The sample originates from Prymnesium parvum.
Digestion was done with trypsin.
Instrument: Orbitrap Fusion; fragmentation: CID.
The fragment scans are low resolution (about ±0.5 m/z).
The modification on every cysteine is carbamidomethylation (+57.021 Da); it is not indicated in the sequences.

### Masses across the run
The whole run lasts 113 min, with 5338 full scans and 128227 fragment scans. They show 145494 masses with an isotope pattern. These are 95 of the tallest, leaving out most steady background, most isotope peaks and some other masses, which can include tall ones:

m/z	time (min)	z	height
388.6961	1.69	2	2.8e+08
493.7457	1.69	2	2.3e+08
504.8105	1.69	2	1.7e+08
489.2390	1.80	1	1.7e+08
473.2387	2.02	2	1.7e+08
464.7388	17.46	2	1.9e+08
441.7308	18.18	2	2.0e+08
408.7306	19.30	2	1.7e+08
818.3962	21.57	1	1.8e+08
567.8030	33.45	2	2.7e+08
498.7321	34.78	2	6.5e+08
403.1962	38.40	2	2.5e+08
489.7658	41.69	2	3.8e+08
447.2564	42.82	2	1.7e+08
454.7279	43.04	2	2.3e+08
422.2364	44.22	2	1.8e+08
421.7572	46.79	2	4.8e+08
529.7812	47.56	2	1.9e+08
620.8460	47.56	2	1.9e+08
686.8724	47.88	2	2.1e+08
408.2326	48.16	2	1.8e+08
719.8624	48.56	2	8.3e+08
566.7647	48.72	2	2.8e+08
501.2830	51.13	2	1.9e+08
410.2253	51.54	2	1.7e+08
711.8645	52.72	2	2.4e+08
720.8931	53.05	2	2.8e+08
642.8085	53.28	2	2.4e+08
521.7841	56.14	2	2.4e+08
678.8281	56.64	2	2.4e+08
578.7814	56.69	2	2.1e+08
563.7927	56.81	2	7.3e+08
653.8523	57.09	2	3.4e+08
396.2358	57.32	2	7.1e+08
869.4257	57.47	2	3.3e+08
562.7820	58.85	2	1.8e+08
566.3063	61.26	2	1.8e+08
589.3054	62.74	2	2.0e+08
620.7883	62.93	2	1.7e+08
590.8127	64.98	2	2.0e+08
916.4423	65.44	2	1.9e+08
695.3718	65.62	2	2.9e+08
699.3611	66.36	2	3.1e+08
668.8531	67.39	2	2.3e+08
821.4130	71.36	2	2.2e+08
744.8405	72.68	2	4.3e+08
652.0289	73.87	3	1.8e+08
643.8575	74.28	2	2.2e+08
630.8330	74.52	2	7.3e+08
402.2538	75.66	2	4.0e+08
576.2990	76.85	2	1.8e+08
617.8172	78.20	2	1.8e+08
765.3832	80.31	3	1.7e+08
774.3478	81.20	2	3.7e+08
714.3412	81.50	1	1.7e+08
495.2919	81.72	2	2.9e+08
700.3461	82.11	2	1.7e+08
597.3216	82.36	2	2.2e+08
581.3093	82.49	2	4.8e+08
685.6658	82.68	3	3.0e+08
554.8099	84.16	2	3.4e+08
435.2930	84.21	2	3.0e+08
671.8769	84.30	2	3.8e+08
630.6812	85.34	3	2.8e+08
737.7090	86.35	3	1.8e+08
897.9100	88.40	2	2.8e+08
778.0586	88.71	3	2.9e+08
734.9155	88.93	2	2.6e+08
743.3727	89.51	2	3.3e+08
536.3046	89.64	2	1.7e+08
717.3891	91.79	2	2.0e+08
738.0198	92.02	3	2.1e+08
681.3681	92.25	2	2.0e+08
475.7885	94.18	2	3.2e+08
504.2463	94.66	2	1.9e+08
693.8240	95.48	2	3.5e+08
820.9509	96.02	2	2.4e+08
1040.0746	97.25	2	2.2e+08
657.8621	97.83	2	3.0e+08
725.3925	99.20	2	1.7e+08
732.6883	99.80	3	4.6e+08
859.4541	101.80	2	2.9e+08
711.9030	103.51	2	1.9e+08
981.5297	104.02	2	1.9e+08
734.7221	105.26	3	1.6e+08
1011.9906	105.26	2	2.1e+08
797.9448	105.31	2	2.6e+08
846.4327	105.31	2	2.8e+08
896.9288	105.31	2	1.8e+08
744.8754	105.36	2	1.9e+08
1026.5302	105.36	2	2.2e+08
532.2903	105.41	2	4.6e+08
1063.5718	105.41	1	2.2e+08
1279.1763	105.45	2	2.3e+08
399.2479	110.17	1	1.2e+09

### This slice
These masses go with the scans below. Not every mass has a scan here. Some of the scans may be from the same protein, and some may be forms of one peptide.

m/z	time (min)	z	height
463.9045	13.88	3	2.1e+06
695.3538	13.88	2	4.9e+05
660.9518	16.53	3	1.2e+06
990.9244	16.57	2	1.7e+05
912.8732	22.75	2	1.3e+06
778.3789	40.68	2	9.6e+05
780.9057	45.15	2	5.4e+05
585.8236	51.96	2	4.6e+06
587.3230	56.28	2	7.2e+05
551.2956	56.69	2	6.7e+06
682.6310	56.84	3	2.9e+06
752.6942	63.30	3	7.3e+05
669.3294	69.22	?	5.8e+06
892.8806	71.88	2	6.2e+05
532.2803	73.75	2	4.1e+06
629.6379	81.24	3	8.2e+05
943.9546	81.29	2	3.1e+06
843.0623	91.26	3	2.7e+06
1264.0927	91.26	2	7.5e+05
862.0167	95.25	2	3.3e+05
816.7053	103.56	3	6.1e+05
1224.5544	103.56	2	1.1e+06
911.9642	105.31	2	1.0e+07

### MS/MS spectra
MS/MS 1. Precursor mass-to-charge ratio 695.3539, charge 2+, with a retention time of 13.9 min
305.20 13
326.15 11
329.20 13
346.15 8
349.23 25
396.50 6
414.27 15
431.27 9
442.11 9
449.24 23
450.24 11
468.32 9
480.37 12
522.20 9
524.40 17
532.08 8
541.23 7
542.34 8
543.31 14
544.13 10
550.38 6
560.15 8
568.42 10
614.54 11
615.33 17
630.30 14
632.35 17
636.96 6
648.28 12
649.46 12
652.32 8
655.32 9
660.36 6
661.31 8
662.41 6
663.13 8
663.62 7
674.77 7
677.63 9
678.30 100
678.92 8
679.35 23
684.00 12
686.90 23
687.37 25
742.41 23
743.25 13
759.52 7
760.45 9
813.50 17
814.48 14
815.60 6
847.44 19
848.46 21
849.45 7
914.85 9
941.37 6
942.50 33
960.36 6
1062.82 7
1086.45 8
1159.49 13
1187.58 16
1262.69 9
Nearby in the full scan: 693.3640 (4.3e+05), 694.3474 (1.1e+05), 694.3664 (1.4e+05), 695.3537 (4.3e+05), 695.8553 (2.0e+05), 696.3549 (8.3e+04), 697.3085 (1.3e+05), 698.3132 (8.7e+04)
Candidates:
1. GRDTIAQAQSGTGK (99%)
From: RNA helicase (AB1Y20_001007, A0AB34K721)
What each peak is: y3 305.20; y5 449.24; y7 648.28; y9 847.44; b3 329.20; b5 543.31; b7 742.41; b8 813.50; b9 941.37; y5-H2O 431.27; y7-H2O 630.30; y8-NH3 759.52; y10-H2O 942.50; b7 isotope 743.25

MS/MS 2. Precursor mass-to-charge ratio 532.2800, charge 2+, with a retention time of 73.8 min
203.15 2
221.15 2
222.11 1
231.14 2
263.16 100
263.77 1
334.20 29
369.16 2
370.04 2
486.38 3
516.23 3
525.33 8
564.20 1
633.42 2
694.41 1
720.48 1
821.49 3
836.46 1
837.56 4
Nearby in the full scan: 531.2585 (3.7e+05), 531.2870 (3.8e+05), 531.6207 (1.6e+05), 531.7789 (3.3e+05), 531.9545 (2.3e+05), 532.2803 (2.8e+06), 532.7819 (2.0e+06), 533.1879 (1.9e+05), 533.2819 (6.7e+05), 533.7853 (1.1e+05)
Candidates: not identified

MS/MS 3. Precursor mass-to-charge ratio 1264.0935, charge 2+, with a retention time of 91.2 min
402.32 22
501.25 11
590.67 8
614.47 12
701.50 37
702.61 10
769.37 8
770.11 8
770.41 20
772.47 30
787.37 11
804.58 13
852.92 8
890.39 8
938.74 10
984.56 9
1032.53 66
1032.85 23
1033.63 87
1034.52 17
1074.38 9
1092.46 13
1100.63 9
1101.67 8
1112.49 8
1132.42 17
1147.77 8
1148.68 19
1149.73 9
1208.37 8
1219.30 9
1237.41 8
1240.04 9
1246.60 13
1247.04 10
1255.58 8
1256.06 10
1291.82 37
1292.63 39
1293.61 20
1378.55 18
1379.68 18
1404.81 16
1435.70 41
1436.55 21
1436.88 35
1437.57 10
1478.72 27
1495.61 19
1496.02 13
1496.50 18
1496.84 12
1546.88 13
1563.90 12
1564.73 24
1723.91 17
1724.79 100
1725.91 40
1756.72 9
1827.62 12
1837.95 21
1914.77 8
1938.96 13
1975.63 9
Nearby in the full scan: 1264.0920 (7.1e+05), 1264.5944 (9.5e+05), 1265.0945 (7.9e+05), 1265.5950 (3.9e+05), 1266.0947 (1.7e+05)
Candidates:
1. QVTTCTICQGSGSDPYASLVAGVR (99%)
From: AtTam37 zinc finger domain-containing protein (AB1Y20_019816, A0AB34JSX2)
What each peak is: y4 402.32; y5 501.25; y6 614.47; y7 701.50; y8 772.47; y10 1032.53; y11 1147.77; y13 1291.82; y14 1378.55; y15 1435.70; y16 1563.90; y17 1723.91; b7 804.58; b9 1092.46; b14 1495.61; y16-NH3 1546.88; b7-NH3 787.37; b9-H2O 1074.38; b10-NH3 1132.42; b14-NH3 1478.72; a11 1208.37; a15 1564.73; y7 isotope 702.61; y14 isotope 1379.68; y15 isotope 1436.55

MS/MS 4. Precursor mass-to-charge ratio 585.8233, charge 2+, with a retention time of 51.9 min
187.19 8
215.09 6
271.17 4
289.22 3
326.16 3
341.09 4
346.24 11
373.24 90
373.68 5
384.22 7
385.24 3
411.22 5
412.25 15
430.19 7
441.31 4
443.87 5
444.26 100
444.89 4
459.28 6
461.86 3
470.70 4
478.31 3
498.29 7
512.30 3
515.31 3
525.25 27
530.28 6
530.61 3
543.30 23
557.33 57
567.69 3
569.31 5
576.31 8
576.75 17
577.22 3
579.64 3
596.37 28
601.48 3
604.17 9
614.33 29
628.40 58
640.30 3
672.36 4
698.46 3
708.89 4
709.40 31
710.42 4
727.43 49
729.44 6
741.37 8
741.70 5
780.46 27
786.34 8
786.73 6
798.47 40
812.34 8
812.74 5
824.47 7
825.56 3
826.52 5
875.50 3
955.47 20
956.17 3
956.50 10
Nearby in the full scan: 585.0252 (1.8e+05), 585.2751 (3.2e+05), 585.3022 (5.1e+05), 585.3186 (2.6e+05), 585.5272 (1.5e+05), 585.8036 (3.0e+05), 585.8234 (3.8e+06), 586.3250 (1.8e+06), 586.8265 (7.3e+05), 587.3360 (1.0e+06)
Candidates:
1. ETQALALAPTR (99%)
From: RNA helicase (AB1Y20_001007, A0AB34K721)
What each peak is: y3 373.24; y4 444.26; y5 557.33; y6 628.40; y8 812.34; b4 430.19; b5 543.30; b6 614.33; b7 727.43; b8 798.47; b3-H2O 341.09; b4-H2O 412.25; b5-H2O 525.25; b6-H2O 596.37; b7-H2O 709.40; b8-H2O 780.46; a5 515.31; precursor-H2O 2+ 576.75

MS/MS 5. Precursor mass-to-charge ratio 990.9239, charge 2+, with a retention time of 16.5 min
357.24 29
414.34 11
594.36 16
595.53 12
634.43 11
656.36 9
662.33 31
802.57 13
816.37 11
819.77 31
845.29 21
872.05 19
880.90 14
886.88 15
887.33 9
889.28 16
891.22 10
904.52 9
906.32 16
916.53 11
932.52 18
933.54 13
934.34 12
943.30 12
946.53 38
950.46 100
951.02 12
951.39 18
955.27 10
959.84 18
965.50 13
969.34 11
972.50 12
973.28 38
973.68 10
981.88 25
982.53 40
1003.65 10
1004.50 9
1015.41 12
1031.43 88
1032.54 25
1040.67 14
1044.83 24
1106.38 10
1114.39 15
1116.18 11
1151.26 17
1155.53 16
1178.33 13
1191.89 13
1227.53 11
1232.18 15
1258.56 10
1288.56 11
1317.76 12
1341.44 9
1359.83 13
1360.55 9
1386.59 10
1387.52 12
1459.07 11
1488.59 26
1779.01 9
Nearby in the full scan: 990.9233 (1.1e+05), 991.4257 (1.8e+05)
Candidates:
1. RNEQSSNSQPCVECTGK (90%)
From: AtTam37 zinc finger domain-containing protein (AB1Y20_019816, A0AB34JSX2)
What each peak is: y5 594.36; y8 950.46; b7 816.37; b9 1031.43; b11 1288.56; b12 1387.52; y8-H2O 932.52; precursor-H2O 2+ 981.88; y8-H2O isotope 933.54; b9 isotope 1032.54

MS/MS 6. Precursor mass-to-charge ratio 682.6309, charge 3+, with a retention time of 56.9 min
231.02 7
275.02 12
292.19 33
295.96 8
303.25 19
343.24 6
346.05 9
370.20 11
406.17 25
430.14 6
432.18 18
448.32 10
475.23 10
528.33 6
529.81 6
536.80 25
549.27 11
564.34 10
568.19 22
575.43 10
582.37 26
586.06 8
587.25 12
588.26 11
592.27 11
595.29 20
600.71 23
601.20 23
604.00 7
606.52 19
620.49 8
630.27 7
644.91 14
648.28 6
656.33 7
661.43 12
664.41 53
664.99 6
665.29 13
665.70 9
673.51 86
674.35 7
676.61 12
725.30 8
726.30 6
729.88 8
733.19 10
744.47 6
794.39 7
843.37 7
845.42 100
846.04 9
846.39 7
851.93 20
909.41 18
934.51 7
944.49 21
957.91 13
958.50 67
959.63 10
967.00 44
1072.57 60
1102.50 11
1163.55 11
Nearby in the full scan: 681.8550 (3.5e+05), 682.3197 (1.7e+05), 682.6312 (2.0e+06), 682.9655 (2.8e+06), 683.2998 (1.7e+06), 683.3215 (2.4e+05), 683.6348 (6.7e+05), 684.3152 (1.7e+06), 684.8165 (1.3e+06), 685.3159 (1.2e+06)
Candidates:
1. [+42.0106]-ADDDEEEKKVYSYEGAR (99%)
From: Uncharacterized protein (AB1Y20_018008, A0AB34JPP1)
What each peak is: y3 303.25; y4 432.18; y5 595.29; y7 845.42; y8 944.49; y9 1072.57; y9 2+ 536.80; y11 2+ 665.70; y12 2+ 729.88; y13 2+ 794.39; y14 2+ 851.93; y15 2+ 909.41; y16 2+ 967.00; b9 1102.50; y11-H2O 2+ 656.33; y16-H2O 2+ 957.91; precursor-H2O 3+ 676.61

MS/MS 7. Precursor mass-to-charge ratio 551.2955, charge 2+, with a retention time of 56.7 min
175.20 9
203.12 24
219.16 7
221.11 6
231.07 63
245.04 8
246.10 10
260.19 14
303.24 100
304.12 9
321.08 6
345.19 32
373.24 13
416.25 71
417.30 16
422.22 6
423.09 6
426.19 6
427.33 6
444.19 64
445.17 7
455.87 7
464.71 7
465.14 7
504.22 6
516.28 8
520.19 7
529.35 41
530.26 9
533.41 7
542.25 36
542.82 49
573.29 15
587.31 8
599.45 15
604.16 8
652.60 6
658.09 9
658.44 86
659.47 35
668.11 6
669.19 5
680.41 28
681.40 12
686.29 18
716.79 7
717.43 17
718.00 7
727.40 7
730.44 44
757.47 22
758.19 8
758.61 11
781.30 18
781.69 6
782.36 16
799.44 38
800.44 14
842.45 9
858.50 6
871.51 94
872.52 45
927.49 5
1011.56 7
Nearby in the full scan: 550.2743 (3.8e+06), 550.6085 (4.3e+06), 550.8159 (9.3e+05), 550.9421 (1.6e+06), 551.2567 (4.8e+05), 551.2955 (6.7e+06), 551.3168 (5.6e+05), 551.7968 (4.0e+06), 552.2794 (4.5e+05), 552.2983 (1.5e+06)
Candidates:
1. TENVELLGAR (99%)
From: Uncharacterized protein (AB1Y20_018008, A0AB34JPP1)
What each peak is: y1 175.20; y2 246.10; y3 303.24; y4 416.25; y5 529.35; y6 658.44; y7 757.47; y8 871.51; b2 231.07; b3 345.19; b4 444.19; b5 573.29; b6 686.29; b7 799.44; b9 927.49; b4-H2O 426.19; a2 203.12; precursor-H2O 2+ 542.25; y4 isotope 417.30; b4 isotope 445.17; y5 isotope 530.26; y6 isotope 659.47; b7 isotope 800.44; y8 isotope 872.52

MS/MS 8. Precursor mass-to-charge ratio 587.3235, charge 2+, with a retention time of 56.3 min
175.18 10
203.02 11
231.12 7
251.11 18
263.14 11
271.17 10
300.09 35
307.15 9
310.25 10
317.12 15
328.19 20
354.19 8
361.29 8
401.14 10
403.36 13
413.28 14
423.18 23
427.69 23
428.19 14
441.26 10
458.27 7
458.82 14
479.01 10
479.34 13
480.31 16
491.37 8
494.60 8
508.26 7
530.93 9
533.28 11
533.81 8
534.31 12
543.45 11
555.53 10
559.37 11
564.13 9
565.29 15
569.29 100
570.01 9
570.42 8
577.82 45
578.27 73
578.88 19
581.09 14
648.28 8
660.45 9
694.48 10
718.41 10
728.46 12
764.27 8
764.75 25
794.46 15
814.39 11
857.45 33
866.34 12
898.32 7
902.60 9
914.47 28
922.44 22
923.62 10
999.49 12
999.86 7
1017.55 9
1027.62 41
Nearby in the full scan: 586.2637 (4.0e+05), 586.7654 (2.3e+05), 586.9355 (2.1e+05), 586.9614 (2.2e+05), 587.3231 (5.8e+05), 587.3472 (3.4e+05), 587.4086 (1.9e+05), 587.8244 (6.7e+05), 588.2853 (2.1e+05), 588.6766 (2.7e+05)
Candidates:
1. RDEITLEGIK (99%)
From: RNA helicase (AB1Y20_001007, A0AB34K721)
What each peak is: y3 317.12; y5 559.37; y6 660.45; y8 902.60; y9 1017.55; b3 401.14; b6 728.46; b7 857.45; b8 914.47; b9 1027.62; y4-H2O 428.19; precursor-H2O 2+ 578.27

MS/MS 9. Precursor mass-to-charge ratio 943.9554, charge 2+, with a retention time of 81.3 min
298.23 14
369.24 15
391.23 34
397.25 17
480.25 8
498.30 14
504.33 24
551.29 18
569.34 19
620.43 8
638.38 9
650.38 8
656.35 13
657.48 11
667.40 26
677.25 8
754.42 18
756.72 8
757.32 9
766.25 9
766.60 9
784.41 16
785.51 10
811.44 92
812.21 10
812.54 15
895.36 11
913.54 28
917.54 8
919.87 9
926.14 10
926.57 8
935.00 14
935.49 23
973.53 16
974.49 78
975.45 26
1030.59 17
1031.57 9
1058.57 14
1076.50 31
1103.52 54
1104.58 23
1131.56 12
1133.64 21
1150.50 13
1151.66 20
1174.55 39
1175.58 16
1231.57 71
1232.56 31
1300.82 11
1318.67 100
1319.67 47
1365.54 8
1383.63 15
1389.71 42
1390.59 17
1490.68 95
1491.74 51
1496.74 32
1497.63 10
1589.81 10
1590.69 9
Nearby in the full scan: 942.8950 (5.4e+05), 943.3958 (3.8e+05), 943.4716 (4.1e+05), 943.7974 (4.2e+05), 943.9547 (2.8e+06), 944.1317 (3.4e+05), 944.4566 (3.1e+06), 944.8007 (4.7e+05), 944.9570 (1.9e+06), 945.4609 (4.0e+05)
Candidates:
1. SPLVTASGAEYGSYISER (99%)
From: SnoaL-like domain-containing protein (AB1Y20_021367, A0AB34JKE6)
What each peak is: y3 391.23; y4 504.33; y5 667.40; y6 754.42; y7 811.44; y8 974.49; y9 1103.52; y10 1174.55; y11 1231.57; y12 1318.67; y13 1389.71; y14 1490.68; y15 1589.81; b3 298.23; b4 397.25; b5 498.30; b6 569.34; b7 656.35; b9 784.41; b10 913.54; b11 1076.50; b12 1133.64; b14 1383.63; b15 1496.74; y5-NH3 650.38; b5-H2O 480.25; b6-H2O 551.29; b7-H2O 638.38; b11-H2O 1058.57; a4 369.24; precursor-H2O 2+ 935.00; b9 isotope 785.51; y8 isotope 975.45; y9 isotope 1104.58; y10 isotope 1175.58; y11 isotope 1232.56; y12 isotope 1319.67; y13 isotope 1390.59; y14 isotope 1491.74; b15 isotope 1497.63; y15 isotope 1590.69

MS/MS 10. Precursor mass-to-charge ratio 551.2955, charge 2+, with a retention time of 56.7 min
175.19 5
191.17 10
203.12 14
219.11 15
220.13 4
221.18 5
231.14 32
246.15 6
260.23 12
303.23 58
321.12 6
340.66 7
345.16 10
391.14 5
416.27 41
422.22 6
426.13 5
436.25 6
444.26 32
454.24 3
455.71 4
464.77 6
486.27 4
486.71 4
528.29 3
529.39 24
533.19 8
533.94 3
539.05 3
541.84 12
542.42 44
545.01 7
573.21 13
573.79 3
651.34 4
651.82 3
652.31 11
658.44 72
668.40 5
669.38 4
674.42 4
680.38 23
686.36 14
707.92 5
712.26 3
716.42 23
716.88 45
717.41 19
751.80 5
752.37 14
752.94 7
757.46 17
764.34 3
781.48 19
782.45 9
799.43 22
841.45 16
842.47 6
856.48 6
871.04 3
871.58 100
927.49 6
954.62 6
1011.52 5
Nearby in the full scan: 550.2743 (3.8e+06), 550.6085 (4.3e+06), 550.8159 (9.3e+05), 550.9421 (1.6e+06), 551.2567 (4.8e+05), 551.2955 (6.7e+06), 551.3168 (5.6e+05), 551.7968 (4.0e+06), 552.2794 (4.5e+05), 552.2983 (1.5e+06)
The same precursor as scan 7 and at about the same time. Recurring here: that scan's y1, y2, y3, y4, y5, y6, y7 and y8.
Candidates:
1. TENVELLGAR (99%)
From: Uncharacterized protein (AB1Y20_018008, A0AB34JPP1)
What each peak is: y1 175.19; y2 246.15; y3 303.23; y4 416.27; y5 529.39; y6 658.44; y7 757.46; y8 871.58; y8 2+ 436.25; b2 231.14; b3 345.16; b4 444.26; b5 573.21; b6 686.36; b7 799.43; b8 856.48; b9 927.49; b6-H2O 668.40; b7-H2O 781.48; a2 203.12; precursor-H2O 2+ 542.42

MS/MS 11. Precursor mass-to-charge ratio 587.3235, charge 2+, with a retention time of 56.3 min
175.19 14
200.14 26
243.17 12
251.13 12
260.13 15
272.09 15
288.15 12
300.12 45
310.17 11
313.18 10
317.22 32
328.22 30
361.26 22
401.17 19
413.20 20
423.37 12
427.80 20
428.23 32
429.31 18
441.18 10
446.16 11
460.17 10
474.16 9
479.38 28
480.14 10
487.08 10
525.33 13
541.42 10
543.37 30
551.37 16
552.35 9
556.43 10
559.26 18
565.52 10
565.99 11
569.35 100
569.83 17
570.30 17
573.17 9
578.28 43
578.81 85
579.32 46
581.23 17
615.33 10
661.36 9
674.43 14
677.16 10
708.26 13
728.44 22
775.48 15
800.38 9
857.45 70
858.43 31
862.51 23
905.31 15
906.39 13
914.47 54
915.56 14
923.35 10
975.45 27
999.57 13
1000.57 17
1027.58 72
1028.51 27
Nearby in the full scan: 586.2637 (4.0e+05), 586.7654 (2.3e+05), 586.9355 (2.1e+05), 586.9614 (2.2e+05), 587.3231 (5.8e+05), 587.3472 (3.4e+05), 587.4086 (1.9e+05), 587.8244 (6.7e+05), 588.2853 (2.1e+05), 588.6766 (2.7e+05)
The same precursor as scan 8 and at about the same time. The peaks in common include that scan's b3, b6, b7, b8, b9, y3 and y5.
Candidates:
1. RDEITLEGIK (99%)
From: RNA helicase (AB1Y20_001007, A0AB34K721)
What each peak is: y2 260.13; y3 317.22; y4 446.16; y5 559.26; b2 272.09; b3 401.17; b5 615.33; b6 728.44; b7 857.45; b8 914.47; b9 1027.58; y2-NH3 243.17; y4-H2O 428.23; y9-NH3 1000.57; y9-H2O or a9 999.57; precursor-H2O 2+ 578.81; b7 isotope 858.43; b8 isotope 915.56; b9 isotope 1028.51

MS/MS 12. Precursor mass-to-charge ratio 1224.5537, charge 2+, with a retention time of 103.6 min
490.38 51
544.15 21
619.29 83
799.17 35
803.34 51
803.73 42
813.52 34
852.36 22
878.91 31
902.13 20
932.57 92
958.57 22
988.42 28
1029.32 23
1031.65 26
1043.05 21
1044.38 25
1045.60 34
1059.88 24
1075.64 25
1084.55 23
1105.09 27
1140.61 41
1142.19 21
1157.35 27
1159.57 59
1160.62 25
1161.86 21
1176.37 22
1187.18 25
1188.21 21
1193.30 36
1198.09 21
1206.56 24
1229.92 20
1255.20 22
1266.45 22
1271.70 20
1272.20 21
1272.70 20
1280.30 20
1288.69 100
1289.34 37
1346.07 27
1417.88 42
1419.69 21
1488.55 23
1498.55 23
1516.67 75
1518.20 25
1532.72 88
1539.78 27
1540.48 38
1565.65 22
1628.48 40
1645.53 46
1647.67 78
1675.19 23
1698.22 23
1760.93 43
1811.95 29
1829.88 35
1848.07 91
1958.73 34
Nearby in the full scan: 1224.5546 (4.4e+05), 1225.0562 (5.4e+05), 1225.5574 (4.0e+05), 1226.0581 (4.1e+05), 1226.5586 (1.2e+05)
Candidates:
1. EVENESLDDEENLEALETEIK (99%)
From: Protein kinase domain-containing protein (AB1Y20_022884, A0AB34JE27)
What each peak is: y4 490.38; y5 619.29; y7 803.34; y8 932.57; y9 1045.60; y10 1159.57; y11 1288.69; y12 1417.88; y13 1532.72; y14 1647.67; y15 1760.93; y16 1848.07; b9 1031.65; b11 1289.34; b13 1516.67; b14 1645.53; b16 1829.88; b17 1958.73; b13-H2O 1498.55; y11-NH3 or b11-H2O 1271.70

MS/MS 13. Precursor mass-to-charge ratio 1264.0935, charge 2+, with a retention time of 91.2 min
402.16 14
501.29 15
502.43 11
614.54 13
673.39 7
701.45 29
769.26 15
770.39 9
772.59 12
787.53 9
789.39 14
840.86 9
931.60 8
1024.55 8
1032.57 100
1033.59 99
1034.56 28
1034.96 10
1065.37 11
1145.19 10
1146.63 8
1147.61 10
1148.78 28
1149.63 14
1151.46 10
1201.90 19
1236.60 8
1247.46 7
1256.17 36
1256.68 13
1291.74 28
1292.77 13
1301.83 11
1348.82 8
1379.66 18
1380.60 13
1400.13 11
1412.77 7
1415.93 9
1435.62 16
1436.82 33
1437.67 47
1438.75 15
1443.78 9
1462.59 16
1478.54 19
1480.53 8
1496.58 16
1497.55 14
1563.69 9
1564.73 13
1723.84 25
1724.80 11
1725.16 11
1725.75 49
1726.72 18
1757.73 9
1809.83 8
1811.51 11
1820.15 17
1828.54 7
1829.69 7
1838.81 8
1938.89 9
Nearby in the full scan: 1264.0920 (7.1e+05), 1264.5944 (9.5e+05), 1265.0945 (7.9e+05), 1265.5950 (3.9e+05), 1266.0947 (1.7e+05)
Same precursor as scan 3 and at about the same time. The peaks in common include scan 3's y7, y8, y10, y11, y13, y15, y16 and y17.
Candidates:
1. QVTTCTICQGSGSDPYASLVAGVR (99%)
From: AtTam37 zinc finger domain-containing protein (AB1Y20_019816, A0AB34JSX2)
What each peak is: y4 402.16; y5 501.29; y6 614.54; y7 701.45; y8 772.59; y10 1032.57; y11 1147.61; y13 1291.74; y15 1435.62; y16 1563.69; y17 1723.84; b11 1236.60; b13 1380.60; b6-H2O 673.39; b14-NH3 1478.54; b17-NH3 1809.83; y13 isotope 1292.77; y17 isotope 1724.80

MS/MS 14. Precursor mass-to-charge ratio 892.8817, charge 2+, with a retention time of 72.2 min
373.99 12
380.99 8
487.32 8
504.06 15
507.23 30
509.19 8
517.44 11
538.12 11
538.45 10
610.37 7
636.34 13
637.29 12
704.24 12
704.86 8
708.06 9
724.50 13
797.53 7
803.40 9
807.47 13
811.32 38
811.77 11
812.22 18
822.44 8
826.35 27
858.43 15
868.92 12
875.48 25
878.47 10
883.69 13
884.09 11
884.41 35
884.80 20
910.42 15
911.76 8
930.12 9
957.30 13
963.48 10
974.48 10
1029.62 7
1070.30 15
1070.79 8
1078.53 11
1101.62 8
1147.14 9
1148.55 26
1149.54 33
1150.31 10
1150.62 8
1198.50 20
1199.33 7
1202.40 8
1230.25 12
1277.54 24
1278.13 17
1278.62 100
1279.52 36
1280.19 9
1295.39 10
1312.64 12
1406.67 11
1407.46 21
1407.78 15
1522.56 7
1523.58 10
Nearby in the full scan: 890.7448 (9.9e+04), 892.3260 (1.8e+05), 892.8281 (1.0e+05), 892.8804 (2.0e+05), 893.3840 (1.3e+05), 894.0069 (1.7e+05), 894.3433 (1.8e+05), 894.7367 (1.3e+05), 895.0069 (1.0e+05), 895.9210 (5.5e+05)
Candidates:
1. ATWNNGACVSGEFTDR (90%)
From: Uncharacterized protein (AB1Y20_018008, A0AB34JPP1)
What each peak is: y4 538.12; y6 724.50; y7 811.32; y8 910.42; y9 1070.30; y11 1198.50; y12 1312.64; b8 875.48; b9 974.48; y13-H2O 2+ 704.86; b8-NH3 858.43; b9-NH3 957.30; b11-NH3 1101.62; precursor-H2O 2+ 883.69; y11 isotope 1199.33

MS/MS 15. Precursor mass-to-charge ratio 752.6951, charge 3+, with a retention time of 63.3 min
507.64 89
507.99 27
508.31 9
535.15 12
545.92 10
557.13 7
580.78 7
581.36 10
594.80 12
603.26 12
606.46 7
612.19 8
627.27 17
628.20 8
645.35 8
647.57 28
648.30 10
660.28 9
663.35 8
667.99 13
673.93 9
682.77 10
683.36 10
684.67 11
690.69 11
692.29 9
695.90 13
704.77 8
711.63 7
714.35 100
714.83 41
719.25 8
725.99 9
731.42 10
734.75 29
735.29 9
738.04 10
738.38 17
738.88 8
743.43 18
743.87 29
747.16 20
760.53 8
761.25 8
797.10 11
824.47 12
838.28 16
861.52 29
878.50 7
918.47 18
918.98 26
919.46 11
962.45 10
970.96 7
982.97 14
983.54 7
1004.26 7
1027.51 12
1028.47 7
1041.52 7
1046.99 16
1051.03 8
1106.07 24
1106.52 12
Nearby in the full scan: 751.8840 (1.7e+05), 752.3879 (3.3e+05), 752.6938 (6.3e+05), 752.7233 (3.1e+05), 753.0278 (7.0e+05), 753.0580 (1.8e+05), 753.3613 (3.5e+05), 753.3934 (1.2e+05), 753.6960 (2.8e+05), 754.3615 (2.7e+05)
Candidates: none found

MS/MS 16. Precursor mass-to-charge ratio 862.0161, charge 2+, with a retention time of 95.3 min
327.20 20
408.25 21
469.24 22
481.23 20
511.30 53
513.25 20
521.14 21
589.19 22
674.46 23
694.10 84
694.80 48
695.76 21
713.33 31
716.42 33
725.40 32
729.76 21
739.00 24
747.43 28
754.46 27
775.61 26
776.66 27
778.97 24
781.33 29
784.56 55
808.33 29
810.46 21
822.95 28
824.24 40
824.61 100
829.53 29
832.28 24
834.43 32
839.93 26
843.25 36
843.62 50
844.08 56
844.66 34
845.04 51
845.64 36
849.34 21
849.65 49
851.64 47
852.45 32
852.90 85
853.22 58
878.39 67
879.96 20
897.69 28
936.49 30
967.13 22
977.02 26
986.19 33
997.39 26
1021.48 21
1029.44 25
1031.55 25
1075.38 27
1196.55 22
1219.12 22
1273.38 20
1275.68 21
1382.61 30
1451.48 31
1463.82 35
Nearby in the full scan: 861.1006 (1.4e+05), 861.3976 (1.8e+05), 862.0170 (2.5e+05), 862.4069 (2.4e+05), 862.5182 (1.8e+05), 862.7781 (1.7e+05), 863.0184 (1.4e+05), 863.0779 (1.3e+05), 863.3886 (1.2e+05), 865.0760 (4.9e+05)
Candidates: unassigned

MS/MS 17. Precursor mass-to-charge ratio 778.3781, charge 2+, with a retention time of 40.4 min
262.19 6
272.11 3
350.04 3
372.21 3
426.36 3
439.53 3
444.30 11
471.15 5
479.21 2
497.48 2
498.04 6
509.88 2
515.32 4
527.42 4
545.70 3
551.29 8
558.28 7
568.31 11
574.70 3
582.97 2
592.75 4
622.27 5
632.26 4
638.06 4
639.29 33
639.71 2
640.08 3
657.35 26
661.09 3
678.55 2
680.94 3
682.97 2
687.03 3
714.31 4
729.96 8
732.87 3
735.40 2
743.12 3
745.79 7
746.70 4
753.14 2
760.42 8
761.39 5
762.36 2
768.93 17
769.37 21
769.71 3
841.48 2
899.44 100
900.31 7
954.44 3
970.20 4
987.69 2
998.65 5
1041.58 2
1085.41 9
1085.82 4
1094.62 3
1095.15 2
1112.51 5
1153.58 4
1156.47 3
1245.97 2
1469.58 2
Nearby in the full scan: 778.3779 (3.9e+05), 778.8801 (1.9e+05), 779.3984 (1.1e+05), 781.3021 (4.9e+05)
Candidates: no peptide assigned

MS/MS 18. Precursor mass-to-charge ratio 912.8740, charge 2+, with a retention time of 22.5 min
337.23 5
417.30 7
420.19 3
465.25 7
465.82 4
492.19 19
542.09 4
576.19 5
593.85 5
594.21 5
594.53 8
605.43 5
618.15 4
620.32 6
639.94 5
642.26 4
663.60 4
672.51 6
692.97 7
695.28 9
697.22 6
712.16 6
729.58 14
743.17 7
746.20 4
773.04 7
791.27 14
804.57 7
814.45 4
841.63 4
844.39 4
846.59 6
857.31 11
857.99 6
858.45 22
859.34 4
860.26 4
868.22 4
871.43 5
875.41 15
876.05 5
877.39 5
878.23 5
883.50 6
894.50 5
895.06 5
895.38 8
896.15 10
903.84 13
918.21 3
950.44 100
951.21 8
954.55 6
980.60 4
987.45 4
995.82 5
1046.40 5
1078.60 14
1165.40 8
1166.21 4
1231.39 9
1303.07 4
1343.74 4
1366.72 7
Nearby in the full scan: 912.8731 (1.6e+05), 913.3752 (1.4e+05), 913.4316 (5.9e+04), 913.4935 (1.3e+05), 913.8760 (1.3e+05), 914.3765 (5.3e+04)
Against scan 5, the neutral mass is about 156.10 Da lighter. The peaks in common include scan 5's y5 and y8. Shifted by that mass: that scan's b9 to 875.41 (b8 here), b12 to 1231.39 (b11 here).
Candidates:
1. NEQSSNSQPCVECTGK (99%)
From: AtTam37 zinc finger domain-containing protein (AB1Y20_019816, A0AB34JSX2)
What each peak is: y4 465.25; y5 594.21; y8 950.44; y9 1078.60; y10 1165.40; y12 1366.72; y14 2+ 791.27; b8 875.41; b11 1231.39; y5-H2O 576.19; b6-H2O 642.26; b8-H2O 857.31; b8-NH3 858.45; b9-H2O 954.55; precursor-H2O 2+ 903.84; b8-NH3 isotope 859.34; y10 isotope 1166.21

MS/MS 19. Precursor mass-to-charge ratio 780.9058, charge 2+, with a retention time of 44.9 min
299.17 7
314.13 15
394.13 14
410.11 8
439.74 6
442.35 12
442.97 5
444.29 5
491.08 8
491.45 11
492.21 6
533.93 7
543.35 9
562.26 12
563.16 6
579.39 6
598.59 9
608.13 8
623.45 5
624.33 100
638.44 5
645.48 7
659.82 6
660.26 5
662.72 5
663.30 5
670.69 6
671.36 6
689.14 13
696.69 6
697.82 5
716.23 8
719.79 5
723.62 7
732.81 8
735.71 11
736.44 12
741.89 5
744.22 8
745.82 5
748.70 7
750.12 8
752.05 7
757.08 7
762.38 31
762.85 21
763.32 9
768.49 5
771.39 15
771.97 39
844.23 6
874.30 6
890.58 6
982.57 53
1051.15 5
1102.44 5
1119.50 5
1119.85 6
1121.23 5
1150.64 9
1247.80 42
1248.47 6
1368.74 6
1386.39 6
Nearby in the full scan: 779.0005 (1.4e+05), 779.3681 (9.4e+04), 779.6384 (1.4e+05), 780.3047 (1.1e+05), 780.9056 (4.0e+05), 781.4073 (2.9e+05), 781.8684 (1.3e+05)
Candidates:
1. QNAPPAPVDQTPAVR (99%)
From: Protein kinase domain-containing protein (AB1Y20_022884, A0AB34JE27)
What each peak is: y4 442.35; y5 543.35; y6 671.36; y9 982.57; y11 1150.64; y12 1247.80; y12 2+ 624.33; b3 314.13; b6 579.39; b9 890.58; b11 1119.50; y7-H2O 768.49; b4-NH3 394.13; b6-NH3 562.26; b14-H2O 1368.74; precursor-H2O 2+ 771.97; b6-NH3 isotope 563.16

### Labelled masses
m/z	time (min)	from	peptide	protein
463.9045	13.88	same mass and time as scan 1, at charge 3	GRDTIAQAQSGTGK	RNA helicase (A0AB34K721)
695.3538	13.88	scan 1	GRDTIAQAQSGTGK	RNA helicase (A0AB34K721)
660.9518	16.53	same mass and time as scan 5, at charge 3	RNEQSSNSQPCVECTGK	AtTam37 zinc finger domain-containing protein (A0AB34JSX2)
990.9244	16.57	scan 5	RNEQSSNSQPCVECTGK	AtTam37 zinc finger domain-containing protein (A0AB34JSX2)
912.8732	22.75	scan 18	NEQSSNSQPCVECTGK	AtTam37 zinc finger domain-containing protein (A0AB34JSX2)
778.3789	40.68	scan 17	unassigned	-
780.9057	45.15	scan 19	QNAPPAPVDQTPAVR	Protein kinase domain-containing protein (A0AB34JE27)
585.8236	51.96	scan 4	ETQALALAPTR	RNA helicase (A0AB34K721)
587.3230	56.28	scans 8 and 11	RDEITLEGIK	RNA helicase (A0AB34K721)
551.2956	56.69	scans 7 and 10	TENVELLGAR	Uncharacterized protein (A0AB34JPP1)
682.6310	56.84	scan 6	[+42.0106]-ADDDEEEKKVYSYEGAR	Uncharacterized protein (A0AB34JPP1)
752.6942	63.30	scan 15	unassigned	-
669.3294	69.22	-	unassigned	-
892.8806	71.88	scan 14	ATWNNGACVSGEFTDR	Uncharacterized protein (A0AB34JPP1)
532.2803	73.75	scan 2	unassigned	-
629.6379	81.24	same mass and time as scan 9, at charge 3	SPLVTASGAEYGSYISER	SnoaL-like domain-containing protein (A0AB34JKE6)
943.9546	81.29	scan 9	SPLVTASGAEYGSYISER	SnoaL-like domain-containing protein (A0AB34JKE6)
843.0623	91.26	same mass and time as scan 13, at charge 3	QVTTCTICQGSGSDPYASLVAGVR	AtTam37 zinc finger domain-containing protein (A0AB34JSX2)
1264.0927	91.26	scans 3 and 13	QVTTCTICQGSGSDPYASLVAGVR	AtTam37 zinc finger domain-containing protein (A0AB34JSX2)
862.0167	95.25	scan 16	unassigned	-
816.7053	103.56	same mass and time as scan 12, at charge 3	EVENESLDDEENLEALETEIK	Protein kinase domain-containing protein (A0AB34JE27)
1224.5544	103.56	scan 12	EVENESLDDEENLEALETEIK	Protein kinase domain-containing protein (A0AB34JE27)
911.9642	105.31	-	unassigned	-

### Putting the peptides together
- Scans 1, 4, 8 and 11: 3 peptides of RNA helicase (AB1Y20_001007, A0AB34K721). These scans cover residues 56-69, 87-97 and 224-233 of its 299 residues.
- Scans 3, 5, 13 and 18: 3 peptides of AtTam37 zinc finger domain-containing protein (AB1Y20_019816, A0AB34JSX2). These scans cover residues 77-117 of its 194 residues.
- Scans 6, 7, 10 and 14: 3 peptides of Uncharacterized protein (AB1Y20_018008, A0AB34JPP1). These scans cover residues 2-18, 36-45 and 169-184 of its 345 residues.
- Scans 12 and 19: 2 peptides of Protein kinase domain-containing protein (AB1Y20_022884, A0AB34JE27). These scans cover residues 62-82 and 319-333 of its 349 residues.